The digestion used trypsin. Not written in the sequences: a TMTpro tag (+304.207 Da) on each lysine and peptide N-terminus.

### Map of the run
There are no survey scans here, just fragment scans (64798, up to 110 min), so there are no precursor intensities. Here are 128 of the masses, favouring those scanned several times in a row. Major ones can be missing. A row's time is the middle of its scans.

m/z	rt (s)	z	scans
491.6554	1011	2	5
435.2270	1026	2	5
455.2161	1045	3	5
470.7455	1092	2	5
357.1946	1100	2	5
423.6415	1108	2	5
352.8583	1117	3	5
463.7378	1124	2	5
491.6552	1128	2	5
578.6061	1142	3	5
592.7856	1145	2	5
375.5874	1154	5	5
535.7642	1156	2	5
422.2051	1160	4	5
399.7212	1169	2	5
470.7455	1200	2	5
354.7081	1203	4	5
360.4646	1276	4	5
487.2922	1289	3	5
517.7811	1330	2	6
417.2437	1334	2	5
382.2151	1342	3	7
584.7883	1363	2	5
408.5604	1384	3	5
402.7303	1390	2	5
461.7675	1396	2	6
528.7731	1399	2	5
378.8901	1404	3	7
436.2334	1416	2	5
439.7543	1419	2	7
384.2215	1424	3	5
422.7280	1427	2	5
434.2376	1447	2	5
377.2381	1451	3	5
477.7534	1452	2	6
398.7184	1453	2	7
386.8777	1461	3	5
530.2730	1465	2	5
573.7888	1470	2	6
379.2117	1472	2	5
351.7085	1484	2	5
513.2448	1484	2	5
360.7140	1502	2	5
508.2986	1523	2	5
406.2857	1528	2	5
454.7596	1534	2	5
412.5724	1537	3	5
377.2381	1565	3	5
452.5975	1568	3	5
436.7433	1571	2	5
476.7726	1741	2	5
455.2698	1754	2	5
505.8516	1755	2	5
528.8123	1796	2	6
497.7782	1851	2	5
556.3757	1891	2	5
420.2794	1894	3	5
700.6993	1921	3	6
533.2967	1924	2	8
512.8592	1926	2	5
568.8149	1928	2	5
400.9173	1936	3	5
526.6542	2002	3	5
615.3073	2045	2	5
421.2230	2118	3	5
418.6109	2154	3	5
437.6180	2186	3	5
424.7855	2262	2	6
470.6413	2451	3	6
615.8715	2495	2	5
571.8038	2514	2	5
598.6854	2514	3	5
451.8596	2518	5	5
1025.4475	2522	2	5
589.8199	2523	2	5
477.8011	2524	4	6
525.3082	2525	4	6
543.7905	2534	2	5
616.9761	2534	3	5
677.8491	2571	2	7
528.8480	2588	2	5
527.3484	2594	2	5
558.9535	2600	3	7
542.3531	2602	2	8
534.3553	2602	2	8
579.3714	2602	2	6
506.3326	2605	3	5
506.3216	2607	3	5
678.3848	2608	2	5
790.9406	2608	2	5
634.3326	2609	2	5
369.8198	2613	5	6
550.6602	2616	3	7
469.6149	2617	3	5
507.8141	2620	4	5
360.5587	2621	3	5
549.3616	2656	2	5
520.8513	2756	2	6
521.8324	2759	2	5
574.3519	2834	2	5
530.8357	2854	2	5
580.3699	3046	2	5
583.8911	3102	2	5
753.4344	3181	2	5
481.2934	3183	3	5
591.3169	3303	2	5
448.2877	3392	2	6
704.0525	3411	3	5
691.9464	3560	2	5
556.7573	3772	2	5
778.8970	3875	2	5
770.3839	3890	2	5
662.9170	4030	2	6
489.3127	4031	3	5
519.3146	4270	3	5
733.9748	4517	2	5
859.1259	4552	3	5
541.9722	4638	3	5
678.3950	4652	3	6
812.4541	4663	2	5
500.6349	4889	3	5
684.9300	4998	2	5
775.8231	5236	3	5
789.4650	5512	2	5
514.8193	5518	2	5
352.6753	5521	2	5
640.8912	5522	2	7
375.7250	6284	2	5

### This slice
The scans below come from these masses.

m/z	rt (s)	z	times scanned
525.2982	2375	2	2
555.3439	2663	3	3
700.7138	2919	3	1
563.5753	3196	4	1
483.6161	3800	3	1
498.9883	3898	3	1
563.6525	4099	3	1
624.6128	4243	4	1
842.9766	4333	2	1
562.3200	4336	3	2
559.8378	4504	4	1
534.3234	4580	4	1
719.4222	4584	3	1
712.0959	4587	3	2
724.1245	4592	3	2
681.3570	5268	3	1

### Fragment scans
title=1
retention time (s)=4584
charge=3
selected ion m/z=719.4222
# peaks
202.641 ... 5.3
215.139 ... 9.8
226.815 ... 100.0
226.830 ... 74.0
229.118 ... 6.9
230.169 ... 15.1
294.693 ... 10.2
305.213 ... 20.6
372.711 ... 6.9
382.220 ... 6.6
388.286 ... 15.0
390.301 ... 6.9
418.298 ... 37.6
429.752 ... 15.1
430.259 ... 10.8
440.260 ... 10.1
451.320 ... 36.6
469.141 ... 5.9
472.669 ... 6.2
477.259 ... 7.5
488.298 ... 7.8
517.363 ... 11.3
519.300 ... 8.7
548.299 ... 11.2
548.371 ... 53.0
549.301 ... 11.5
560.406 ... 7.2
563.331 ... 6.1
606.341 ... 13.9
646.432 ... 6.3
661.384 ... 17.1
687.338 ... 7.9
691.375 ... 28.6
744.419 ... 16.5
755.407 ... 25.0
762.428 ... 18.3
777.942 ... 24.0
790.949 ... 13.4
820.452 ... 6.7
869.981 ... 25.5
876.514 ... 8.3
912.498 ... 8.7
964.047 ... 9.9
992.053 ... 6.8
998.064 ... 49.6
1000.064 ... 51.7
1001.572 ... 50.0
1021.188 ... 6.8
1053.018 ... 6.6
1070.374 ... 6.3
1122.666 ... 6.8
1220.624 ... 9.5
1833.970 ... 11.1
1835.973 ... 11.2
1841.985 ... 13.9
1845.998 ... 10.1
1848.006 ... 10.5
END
Proposed sequence: IVSNTGALALDQVPK with a sodium ion in place of a proton (+21.982 Da) (unlocalised) (40%)
Ions assigned: 451.320 (y1), 548.371 (y2), 912.498 (y5), 820.452 (y13++), 869.981 (y14++), 418.298 (b1), 517.363 (b2), 876.514 (b6), 390.301 (a1), 305.213 (intact tag)

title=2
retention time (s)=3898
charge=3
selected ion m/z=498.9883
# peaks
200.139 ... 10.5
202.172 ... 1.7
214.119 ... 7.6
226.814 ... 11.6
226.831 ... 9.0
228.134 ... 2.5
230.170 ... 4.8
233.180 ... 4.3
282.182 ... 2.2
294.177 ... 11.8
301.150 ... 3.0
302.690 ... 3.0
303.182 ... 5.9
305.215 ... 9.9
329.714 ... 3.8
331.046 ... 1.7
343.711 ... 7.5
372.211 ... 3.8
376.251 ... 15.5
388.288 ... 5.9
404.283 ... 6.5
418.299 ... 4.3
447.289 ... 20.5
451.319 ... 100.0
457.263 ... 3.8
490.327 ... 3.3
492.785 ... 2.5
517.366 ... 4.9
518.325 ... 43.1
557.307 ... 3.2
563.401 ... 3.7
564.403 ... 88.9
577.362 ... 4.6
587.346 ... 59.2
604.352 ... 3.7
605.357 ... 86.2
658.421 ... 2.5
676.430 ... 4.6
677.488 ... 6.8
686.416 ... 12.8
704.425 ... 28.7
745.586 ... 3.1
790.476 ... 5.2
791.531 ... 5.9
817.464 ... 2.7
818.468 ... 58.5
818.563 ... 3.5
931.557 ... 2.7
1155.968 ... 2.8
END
Proposed sequence: AAASVNILK (99%)
Ions assigned: 451.319 (y1), 564.403 (y2), 677.488 (y3), 791.531 (y4), 376.251 (b1), 447.289 (b2), 518.325 (b3), 605.357 (b4), 704.425 (b5), 818.468 (b6), 931.557 (b7), 587.346 (b4-H2O), 686.416 (b5-H2O), 490.327 (a3), 577.362 (a4), 676.430 (a5), 790.476 (a6), 200.139 (internal-NI-CO), 214.119 (internal-VN), 228.134 (internal-NI), 301.150 (internal-SVN), 305.215 (intact tag)

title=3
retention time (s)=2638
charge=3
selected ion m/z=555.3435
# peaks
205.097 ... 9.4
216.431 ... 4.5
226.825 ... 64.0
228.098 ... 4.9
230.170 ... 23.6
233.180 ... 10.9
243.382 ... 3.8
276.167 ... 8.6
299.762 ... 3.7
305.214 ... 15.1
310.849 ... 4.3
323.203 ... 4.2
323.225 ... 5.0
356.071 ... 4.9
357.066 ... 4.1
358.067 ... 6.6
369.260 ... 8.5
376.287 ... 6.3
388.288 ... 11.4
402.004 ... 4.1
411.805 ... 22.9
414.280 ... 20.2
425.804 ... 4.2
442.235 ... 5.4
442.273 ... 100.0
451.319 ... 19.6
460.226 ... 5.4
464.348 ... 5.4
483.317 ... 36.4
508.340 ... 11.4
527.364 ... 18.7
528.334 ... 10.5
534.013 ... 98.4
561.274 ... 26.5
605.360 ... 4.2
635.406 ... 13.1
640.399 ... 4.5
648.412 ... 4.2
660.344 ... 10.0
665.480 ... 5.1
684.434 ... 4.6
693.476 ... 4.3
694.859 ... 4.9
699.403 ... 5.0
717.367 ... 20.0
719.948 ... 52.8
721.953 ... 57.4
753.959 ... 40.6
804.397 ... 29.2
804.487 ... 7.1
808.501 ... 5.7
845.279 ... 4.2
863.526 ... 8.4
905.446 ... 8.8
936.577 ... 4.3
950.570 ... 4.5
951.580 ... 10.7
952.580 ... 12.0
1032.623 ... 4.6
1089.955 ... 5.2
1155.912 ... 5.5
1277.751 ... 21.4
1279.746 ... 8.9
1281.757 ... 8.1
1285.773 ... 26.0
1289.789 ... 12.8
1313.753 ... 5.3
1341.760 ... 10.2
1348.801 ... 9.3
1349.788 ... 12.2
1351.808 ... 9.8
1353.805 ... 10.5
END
Proposed sequence: unknown

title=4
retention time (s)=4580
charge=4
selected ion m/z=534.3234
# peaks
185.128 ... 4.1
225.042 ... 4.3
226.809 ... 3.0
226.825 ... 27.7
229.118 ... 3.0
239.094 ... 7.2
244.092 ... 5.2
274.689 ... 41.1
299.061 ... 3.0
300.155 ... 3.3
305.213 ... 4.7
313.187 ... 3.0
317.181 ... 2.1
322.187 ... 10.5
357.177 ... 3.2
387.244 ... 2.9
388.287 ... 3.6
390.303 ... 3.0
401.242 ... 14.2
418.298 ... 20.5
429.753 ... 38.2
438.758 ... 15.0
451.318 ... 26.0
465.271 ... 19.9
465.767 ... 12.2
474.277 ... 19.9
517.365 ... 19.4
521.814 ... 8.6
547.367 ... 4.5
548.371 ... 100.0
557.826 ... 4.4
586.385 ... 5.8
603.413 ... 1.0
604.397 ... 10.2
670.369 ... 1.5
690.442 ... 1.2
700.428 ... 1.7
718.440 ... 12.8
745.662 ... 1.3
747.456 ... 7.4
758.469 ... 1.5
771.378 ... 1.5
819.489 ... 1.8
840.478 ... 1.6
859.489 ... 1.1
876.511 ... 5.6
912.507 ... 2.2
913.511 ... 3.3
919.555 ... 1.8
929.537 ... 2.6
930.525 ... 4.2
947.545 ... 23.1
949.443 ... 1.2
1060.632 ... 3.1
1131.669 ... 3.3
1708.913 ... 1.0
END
Proposed sequence: IVSNTGALALDQVPK (99%)
Ions assigned: 451.318 (y1), 548.371 (y2), 274.689 (y2++), 418.298 (b1), 517.365 (b2), 604.397 (b3), 718.440 (b4), 819.489 (b5), 876.511 (b6), 947.545 (b7), 1060.632 (b8), 1131.669 (b9), 758.469 (y4-NH3), 586.385 (b3-H2O), 700.428 (b4-H2O), 859.489 (b6-NH3), 929.537 (b7-H2O), 930.525 (b7-NH3), 390.303 (a1), 690.442 (a4), 919.555 (a7), 185.128 (internal-AL), 229.118 (internal-LD), 244.092 (internal-DQ), 300.155 (internal-ALD), 313.187 (internal-GALA), 357.177 (internal-LDQ), 305.213 (intact tag)

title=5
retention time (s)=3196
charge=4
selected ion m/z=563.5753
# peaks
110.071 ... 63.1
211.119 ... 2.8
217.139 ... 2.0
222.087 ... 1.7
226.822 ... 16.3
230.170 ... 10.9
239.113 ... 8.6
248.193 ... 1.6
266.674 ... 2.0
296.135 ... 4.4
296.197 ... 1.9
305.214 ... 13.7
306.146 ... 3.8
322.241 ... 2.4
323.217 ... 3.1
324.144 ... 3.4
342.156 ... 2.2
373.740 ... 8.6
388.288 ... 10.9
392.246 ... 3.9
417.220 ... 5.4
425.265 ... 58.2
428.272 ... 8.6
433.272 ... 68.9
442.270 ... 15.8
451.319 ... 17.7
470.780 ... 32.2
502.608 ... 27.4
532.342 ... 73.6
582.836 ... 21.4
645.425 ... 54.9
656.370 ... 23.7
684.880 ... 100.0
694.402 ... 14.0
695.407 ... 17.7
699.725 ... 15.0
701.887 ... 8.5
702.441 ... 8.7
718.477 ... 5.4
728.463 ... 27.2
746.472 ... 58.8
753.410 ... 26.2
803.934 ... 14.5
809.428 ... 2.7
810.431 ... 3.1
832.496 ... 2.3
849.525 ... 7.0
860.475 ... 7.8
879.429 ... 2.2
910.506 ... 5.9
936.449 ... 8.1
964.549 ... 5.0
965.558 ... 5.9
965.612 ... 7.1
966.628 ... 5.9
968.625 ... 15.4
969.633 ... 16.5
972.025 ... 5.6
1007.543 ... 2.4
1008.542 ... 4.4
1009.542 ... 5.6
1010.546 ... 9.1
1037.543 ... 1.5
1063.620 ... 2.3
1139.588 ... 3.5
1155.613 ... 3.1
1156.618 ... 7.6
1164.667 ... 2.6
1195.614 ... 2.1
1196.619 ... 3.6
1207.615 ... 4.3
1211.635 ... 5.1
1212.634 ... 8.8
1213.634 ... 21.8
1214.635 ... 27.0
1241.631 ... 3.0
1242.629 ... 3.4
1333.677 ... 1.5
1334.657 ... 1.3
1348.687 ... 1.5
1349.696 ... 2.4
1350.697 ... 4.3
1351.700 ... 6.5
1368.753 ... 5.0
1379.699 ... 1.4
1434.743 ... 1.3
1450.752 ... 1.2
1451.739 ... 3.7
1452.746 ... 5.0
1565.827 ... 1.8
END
Proposed sequence: QVLTHGFTVDGQGRK (99%)
Ions assigned: 451.319 (y1), 849.525 (y5), 425.265 (y5++), 964.549 (y6), 1063.620 (y7), 1164.667 (y8), 582.836 (y8++), 656.370 (y9++), 1368.753 (y10), 684.880 (y10++), 753.410 (y11++), 502.608 (y11+++), 803.934 (y12++), 860.475 (y13++), 433.272 (b1), 532.342 (b2), 645.425 (b3), 746.472 (b4), 442.270 (b5++), 470.780 (b6++), 701.887 (b10++), 832.496 (y5-NH3), 728.463 (b4-H2O), 718.477 (a4), 211.119 (internal-TH-CO), 239.113 (internal-TH), 296.135 (internal-THG), 306.146 (internal-GFT), 342.156 (internal-HGF), 110.071 (imm(H)), 305.214 (intact tag), 965.558 (y6 isotope)

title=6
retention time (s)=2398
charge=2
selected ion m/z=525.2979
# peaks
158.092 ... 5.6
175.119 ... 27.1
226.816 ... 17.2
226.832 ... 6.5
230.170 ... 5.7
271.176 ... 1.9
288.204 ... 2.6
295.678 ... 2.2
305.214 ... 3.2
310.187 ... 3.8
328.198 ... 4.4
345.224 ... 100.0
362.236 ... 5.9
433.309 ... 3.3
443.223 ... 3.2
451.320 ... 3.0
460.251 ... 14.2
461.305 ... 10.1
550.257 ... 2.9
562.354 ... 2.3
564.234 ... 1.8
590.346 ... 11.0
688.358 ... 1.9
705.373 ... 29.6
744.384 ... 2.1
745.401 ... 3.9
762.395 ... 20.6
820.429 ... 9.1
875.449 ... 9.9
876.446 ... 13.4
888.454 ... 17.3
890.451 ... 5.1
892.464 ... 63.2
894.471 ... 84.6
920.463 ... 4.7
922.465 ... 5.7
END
Proposed sequence: GVEN(deam)GLR (99%)
Ions assigned: 175.119 (y1), 288.204 (y2), 345.224 (y3), 460.251 (y4), 688.358 (y6), 362.236 (b1), 461.305 (b2), 590.346 (b3), 705.373 (b4), 762.395 (b5), 158.092 (y1-NH3), 271.176 (y2-NH3), 328.198 (y3-NH3), 443.223 (y4-NH3), 744.384 (b5-H2O), 433.309 (a2), 562.354 (a3), 305.214 (intact tag)

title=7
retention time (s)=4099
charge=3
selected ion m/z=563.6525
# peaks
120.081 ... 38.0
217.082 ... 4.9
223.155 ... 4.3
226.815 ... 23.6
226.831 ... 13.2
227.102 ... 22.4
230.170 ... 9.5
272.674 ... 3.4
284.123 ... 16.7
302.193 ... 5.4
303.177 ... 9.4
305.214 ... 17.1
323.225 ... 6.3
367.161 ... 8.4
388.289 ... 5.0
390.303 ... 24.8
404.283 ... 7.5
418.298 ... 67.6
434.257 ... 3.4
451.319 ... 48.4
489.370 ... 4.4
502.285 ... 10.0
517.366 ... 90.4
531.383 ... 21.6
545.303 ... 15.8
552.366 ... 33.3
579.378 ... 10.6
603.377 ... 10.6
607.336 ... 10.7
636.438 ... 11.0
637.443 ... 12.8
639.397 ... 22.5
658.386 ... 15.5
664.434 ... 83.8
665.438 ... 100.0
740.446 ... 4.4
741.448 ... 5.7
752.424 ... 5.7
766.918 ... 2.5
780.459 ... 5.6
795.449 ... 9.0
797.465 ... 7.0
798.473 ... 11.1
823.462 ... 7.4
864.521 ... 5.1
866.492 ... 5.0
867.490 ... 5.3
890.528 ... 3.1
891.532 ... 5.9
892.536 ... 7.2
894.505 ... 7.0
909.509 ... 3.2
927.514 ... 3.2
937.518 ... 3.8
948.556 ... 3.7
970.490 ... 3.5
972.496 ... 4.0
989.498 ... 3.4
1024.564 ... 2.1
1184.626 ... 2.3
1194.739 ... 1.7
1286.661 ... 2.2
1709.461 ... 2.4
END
Proposed sequence: VTGW(kyn)AAHIIEQR (40%)
Ions assigned: 303.177 (y2), 545.303 (y4), 658.386 (y5), 795.449 (y6), 866.492 (y7), 937.518 (y8), 1184.626 (y10), 404.283 (b1), 752.424 (b4), 823.462 (b5), 894.505 (b6), 305.214 (intact tag), 867.490 (y7 isotope)

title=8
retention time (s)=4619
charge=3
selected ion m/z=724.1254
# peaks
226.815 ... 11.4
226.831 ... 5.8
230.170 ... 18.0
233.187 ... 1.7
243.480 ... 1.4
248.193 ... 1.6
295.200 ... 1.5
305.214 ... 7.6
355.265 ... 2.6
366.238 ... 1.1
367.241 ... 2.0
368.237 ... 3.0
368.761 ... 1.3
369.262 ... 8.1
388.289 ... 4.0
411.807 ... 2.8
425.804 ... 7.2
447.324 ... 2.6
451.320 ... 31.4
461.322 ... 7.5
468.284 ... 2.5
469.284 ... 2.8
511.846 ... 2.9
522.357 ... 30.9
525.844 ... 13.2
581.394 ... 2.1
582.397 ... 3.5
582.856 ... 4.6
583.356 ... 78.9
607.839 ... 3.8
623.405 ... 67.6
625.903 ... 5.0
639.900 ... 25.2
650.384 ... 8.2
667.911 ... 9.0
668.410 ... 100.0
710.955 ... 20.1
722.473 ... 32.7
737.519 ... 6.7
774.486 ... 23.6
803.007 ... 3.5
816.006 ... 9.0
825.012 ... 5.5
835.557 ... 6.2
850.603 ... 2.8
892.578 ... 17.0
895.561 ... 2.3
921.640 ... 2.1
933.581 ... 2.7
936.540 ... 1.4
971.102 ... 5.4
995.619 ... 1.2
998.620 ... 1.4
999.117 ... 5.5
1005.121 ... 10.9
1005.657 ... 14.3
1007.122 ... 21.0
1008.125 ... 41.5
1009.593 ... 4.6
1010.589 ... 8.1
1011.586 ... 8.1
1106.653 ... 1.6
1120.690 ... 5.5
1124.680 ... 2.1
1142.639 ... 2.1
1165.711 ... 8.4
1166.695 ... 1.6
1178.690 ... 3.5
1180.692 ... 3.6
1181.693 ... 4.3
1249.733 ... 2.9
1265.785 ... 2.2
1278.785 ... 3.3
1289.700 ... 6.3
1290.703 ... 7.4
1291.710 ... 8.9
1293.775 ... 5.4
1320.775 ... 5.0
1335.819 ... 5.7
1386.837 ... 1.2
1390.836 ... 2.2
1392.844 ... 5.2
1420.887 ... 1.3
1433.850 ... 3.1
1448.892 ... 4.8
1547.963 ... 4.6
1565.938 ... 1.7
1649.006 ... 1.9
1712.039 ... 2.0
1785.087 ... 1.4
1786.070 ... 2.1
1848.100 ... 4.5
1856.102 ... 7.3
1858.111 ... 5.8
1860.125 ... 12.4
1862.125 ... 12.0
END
Proposed sequence: KIAEDLGLVTAK (99%)
Ions assigned: 451.320 (y1), 522.357 (y2), 623.405 (y3), 722.473 (y4), 835.557 (y5), 892.578 (y6), 1005.657 (y7), 1120.690 (y8), 1249.733 (y9), 1320.775 (y10), 1433.850 (y11), 737.519 (b1), 369.262 (b1++), 850.603 (b2), 425.804 (b2++), 921.640 (b3), 461.322 (b3++), 525.844 (b4++), 1165.711 (b5), 583.356 (b5++), 1278.785 (b6), 639.900 (b6++), 1335.819 (b7), 668.410 (b7++), 1448.892 (b8), 1547.963 (b9), 774.486 (b9++), 1649.006 (b10), 825.012 (b10++), 816.006 (b10-H2O++), 305.214 (intact tag)

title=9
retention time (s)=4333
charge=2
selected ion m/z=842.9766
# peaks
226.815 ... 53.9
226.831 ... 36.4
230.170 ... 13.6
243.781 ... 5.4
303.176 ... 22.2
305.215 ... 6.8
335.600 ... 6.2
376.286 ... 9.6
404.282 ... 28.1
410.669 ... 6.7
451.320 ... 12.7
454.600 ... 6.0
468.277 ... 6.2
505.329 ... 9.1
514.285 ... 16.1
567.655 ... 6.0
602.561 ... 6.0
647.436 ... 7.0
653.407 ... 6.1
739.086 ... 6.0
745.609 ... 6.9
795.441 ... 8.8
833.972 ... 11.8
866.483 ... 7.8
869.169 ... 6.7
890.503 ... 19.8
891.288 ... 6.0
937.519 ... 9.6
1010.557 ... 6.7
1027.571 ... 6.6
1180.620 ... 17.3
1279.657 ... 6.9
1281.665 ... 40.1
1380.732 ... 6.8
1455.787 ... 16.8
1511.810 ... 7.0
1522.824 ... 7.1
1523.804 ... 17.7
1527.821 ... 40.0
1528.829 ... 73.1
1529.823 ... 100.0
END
Proposed sequence: VTGWAAHIIEQR (99%)
Ions assigned: 303.176 (y2), 795.441 (y6), 866.483 (y7), 937.519 (y8), 1180.620 (y10), 1281.665 (y11), 404.282 (b1), 505.329 (b2), 890.503 (b6), 1027.571 (b7), 514.285 (b7++), 376.286 (a1), 833.972 (precursor-H2O++), 305.215 (intact tag)

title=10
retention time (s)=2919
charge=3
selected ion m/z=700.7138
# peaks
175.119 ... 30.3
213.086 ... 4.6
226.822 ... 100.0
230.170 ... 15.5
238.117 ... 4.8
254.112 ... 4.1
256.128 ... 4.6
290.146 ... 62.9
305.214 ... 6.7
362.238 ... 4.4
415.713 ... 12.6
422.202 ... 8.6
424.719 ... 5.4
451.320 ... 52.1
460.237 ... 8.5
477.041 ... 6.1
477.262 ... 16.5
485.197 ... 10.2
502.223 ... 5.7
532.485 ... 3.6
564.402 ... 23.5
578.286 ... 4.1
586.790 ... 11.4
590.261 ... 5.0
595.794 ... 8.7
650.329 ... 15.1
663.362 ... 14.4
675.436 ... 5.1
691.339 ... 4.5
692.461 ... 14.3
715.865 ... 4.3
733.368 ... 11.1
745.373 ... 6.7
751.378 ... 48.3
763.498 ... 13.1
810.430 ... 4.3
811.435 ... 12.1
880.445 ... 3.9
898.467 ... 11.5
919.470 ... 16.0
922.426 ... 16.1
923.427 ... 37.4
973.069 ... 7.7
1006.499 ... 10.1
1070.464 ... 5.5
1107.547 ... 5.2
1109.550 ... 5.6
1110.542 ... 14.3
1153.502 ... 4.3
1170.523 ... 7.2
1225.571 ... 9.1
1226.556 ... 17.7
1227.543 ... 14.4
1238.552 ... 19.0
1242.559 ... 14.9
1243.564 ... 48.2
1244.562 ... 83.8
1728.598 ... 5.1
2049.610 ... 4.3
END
Proposed sequence: SQ(deam)ETPASTTEAQIK (95%)
Ions assigned: 451.320 (y1), 564.402 (y2), 692.461 (y3), 763.498 (y4), 650.329 (b3), 751.378 (b4), 919.470 (b6), 1006.499 (b7), 1107.547 (b8), 675.436 (y3-NH3), 733.368 (b4-H2O), 238.117 (internal-PAS-H2O), 256.128 (internal-PAS), 305.214 (intact tag)

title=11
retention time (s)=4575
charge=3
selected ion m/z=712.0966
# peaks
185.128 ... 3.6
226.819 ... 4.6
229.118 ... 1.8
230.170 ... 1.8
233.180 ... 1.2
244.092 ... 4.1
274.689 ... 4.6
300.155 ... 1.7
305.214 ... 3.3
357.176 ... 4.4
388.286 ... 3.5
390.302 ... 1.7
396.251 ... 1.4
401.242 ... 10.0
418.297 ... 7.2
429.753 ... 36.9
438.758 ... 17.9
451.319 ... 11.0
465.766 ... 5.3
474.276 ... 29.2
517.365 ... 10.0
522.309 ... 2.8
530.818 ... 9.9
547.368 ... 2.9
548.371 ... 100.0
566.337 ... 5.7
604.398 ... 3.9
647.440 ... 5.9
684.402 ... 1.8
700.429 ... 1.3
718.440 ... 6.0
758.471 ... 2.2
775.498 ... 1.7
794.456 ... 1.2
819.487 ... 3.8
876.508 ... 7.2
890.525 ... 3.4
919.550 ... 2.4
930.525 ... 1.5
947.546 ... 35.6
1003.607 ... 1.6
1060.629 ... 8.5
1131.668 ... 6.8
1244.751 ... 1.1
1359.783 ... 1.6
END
Same neutral mass as scan 4, at another charge and at about the same time. Recurring here: that scan's b5, b6, b7, b8, b9, y1, y2 and y2++.
Proposed sequence: IVSNTGALALDQVPK (99%)
Ions assigned: 451.319 (y1), 548.371 (y2), 274.689 (y2++), 647.440 (y3), 775.498 (y4), 890.525 (y5), 1003.607 (y6), 418.297 (b1), 517.365 (b2), 604.398 (b3), 718.440 (b4), 819.487 (b5), 876.508 (b6), 947.546 (b7), 1060.629 (b8), 1131.668 (b9), 1244.751 (b10), 1359.783 (b11), 758.471 (y4-NH3), 700.429 (b4-H2O), 930.525 (b7-NH3), 390.302 (a1), 919.550 (a7), 185.128 (internal-AL), 229.118 (internal-LD), 244.092 (internal-DQ), 300.155 (internal-ALD), 357.176 (internal-LDQ), 305.214 (intact tag)

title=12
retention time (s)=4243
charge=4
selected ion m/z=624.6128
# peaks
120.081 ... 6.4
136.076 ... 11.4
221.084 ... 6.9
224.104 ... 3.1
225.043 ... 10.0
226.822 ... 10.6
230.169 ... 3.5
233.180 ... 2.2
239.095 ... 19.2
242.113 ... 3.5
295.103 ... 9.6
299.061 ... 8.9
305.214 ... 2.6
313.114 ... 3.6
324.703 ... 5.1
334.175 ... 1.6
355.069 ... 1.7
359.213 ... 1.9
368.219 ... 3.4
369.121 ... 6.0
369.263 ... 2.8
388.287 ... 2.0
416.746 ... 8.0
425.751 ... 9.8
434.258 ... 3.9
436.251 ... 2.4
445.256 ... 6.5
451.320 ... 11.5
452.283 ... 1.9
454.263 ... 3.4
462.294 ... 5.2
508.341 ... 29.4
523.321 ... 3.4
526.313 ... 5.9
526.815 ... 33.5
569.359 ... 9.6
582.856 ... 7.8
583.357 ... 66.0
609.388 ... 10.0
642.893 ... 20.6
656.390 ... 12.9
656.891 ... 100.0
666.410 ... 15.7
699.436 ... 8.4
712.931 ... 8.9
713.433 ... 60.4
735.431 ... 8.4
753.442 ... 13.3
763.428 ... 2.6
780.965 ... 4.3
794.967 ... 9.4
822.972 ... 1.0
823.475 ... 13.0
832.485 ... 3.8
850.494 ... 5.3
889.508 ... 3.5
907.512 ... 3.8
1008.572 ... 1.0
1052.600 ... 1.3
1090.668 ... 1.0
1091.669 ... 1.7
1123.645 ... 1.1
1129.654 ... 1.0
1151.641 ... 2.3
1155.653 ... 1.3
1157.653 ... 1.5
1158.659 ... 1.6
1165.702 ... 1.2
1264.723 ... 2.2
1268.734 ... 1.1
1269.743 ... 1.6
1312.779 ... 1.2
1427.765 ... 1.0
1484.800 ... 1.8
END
Proposed sequence: KGEELFLYGPSGTGK (99%)
Ions assigned: 451.320 (y1), 508.341 (y2), 609.388 (y3), 666.410 (y4), 753.442 (y5), 850.494 (y6), 425.751 (y6++), 907.512 (y7), 454.263 (y7++), 369.263 (b1++), 462.294 (b3++), 526.815 (b4++), 1165.702 (b5), 583.357 (b5++), 1312.779 (b6), 656.891 (b6++), 713.433 (b7++), 794.967 (b8++), 823.475 (b9++), 324.703 (y4-H2O++), 735.431 (y5-H2O), 368.219 (y5-H2O++), 832.485 (y6-H2O), 416.746 (y6-H2O++), 889.508 (y7-H2O), 445.256 (y7-H2O++), 224.104 (internal-GPS-H2O), 242.113 (internal-GPS), 334.175 (internal-LYG), 120.081 (imm(F)), 136.076 (imm(Y)), 305.214 (intact tag)

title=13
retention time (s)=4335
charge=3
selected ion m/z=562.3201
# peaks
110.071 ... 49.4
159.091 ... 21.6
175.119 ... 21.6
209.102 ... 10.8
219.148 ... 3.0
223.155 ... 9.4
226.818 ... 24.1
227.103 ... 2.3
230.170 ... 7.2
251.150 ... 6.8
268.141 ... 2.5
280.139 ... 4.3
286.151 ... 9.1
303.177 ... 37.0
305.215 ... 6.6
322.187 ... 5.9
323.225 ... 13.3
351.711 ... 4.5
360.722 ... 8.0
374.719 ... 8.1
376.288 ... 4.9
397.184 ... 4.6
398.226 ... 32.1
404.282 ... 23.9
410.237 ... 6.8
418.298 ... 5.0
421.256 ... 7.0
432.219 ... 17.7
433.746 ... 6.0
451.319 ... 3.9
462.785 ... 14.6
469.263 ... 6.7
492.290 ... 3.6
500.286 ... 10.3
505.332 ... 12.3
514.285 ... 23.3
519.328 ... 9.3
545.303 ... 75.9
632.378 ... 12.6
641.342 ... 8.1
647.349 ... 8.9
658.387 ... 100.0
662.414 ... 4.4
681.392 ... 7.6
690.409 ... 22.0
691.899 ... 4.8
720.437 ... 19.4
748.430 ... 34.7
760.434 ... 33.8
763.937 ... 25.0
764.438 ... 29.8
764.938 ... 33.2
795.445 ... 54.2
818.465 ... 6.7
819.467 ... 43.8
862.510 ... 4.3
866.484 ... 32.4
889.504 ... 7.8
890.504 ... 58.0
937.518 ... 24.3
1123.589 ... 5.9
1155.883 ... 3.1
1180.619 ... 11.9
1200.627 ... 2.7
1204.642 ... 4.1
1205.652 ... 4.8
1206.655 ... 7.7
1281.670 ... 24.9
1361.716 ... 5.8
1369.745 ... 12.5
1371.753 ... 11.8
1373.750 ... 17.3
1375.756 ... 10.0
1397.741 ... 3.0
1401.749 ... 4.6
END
The same neutral mass as scan 9, at another charge and at about the same time. Recurring here: that scan's b6, b7++, y2, y6, y7, y8, y10 and y11.
Proposed sequence: VTGWAAHIIEQR (99%)
Ions assigned: 175.119 (y1), 303.177 (y2), 432.219 (y3), 545.303 (y4), 658.387 (y5), 795.445 (y6), 398.226 (y6++), 866.484 (y7), 433.746 (y7++), 937.518 (y8), 469.263 (y8++), 1123.589 (y9), 1180.619 (y10), 1281.670 (y11), 641.342 (y11++), 404.282 (b1), 505.332 (b2), 748.430 (b4), 819.467 (b5), 890.504 (b6), 514.285 (b7++), 286.151 (y2-NH3), 376.288 (a1), 720.437 (a4), 862.510 (a6), 209.102 (internal-AH), 223.155 (internal-HI-CO), 251.150 (internal-HI), 280.139 (internal-AAH), 322.187 (internal-AHI), 110.071 (imm(H)), 159.091 (imm(W)), 305.215 (intact tag)

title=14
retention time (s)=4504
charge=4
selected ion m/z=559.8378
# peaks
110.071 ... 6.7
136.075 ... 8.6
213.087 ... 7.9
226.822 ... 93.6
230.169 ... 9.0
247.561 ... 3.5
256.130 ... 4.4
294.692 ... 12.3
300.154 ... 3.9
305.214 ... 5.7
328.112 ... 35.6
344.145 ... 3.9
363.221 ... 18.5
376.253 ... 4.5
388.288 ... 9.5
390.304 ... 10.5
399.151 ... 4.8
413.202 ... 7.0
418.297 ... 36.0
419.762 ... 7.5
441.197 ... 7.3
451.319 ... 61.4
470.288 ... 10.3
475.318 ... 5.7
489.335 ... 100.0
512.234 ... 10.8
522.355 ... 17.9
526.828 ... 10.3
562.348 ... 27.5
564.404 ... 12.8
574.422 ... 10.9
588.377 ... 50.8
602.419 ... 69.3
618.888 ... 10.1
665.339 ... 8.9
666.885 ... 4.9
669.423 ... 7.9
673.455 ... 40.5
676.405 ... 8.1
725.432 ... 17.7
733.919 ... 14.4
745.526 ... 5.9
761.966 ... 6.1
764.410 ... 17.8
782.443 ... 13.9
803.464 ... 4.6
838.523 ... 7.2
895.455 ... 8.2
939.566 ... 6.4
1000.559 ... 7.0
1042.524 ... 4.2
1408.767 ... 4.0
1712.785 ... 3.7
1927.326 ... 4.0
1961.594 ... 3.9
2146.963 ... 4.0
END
Proposed sequence: IAIAPDDIAITLHHK (99%)
Ions assigned: 451.319 (y1), 588.377 (y2), 294.692 (y2++), 725.432 (y3), 363.221 (y3++), 838.523 (y4), 419.762 (y4++), 939.566 (y5), 470.288 (y5++), 526.828 (y6++), 562.348 (y7++), 618.888 (y8++), 676.405 (y9++), 733.919 (y10++), 782.443 (y11++), 418.297 (b1), 489.335 (b2), 602.419 (b3), 673.455 (b4), 1000.559 (b7), 390.304 (a1), 574.422 (a3), 213.087 (internal-PD), 300.154 (internal-DIA), 328.112 (internal-PDD), 344.145 (internal-DDI), 399.151 (internal-APDD), 441.197 (internal-PDDI), 512.234 (internal-PDDIA), 110.071 (imm(H)), 305.214 (intact tag)

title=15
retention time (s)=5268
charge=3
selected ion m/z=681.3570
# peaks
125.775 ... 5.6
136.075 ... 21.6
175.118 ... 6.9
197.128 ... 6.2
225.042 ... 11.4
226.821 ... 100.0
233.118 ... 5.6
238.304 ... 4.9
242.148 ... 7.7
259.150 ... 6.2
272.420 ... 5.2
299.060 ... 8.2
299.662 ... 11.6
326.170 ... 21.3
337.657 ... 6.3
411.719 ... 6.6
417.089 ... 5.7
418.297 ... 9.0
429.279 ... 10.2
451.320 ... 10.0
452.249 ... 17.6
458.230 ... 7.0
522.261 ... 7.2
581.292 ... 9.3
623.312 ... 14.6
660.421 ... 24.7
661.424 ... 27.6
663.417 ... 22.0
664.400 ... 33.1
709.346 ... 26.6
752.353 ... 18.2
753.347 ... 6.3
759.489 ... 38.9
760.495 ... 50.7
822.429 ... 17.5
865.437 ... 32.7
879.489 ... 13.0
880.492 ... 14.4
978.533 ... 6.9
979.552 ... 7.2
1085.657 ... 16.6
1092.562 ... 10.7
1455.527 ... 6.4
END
Proposed sequence: M(ox)Q(deam)QLQNIIETAFER (95%); alternatively M(ox)QQ(deam)LQNIIETAFER (5%)
These differ only in where the modification sits.
Ions assigned, assuming the first: 175.118 (y1), 522.261 (y4), 623.312 (y5), 752.353 (y6), 865.437 (y7), 978.533 (y8), 1092.562 (y9), 452.249 (b1), 581.292 (b2), 709.346 (b3), 822.429 (b4)

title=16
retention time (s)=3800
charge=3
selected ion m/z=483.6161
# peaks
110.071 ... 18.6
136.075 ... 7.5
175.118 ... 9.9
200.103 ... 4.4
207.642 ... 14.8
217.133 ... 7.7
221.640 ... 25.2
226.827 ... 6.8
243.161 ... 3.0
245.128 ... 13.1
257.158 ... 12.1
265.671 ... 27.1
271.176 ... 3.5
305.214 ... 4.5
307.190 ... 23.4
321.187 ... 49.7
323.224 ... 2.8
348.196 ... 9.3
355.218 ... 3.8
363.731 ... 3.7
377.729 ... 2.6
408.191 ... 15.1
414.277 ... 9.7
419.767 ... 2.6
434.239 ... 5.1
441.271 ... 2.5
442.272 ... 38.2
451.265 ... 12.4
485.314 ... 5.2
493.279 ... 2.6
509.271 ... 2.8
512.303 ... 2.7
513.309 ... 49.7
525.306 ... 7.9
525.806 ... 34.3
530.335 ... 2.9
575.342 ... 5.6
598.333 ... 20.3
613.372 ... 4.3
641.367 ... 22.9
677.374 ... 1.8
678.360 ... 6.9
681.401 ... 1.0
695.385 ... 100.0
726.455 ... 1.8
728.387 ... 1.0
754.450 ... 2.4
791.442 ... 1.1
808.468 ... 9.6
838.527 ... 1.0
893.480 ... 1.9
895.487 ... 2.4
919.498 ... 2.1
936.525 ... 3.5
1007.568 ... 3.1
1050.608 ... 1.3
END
Proposed sequence: HAQIPFYIR (99%)
Ions assigned: 175.118 (y1), 451.265 (y3), 598.333 (y4), 695.385 (y5), 348.196 (y5++), 808.468 (y6), 936.525 (y7), 1007.568 (y8), 442.272 (b1), 221.640 (b1++), 513.309 (b2), 257.158 (b2++), 641.367 (b3), 321.187 (b3++), 754.450 (b4), 377.729 (b4++), 271.176 (y2-NH3), 434.239 (y3-NH3), 678.360 (y5-NH3), 791.442 (y6-NH3), 919.498 (y7-NH3), 414.277 (a1), 485.314 (a2), 613.372 (a3), 726.455 (a4), 200.103 (internal-AQ), 217.133 (internal-PF-CO), 245.128 (internal-PF), 408.191 (internal-PFY), 110.071 (imm(H)), 136.075 (imm(Y)), 305.214 (intact tag)

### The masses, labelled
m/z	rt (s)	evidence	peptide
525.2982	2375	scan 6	GVEN(deam)GLR
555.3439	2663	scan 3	no label
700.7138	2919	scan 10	SQ(deam)ETPASTTEAQIK
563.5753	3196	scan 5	QVLTHGFTVDGQGRK
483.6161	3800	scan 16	HAQIPFYIR
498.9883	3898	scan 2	AAASVNILK
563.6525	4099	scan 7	VTGW(kyn)AAHIIEQR (only a guess)
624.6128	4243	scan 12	KGEELFLYGPSGTGK
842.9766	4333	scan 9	VTGWAAHIIEQR
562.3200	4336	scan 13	VTGWAAHIIEQR
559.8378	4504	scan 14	IAIAPDDIAITLHHK
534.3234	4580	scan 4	IVSNTGALALDQVPK
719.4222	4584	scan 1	IVSNTGALALDQVPK + a sodium ion in place of a proton (+21.982 Da) (site open) (only a guess)
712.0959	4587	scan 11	IVSNTGALALDQVPK
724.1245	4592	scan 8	KIAEDLGLVTAK
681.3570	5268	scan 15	M(ox)Q(deam)QLQNIIETAFER (site uncertain)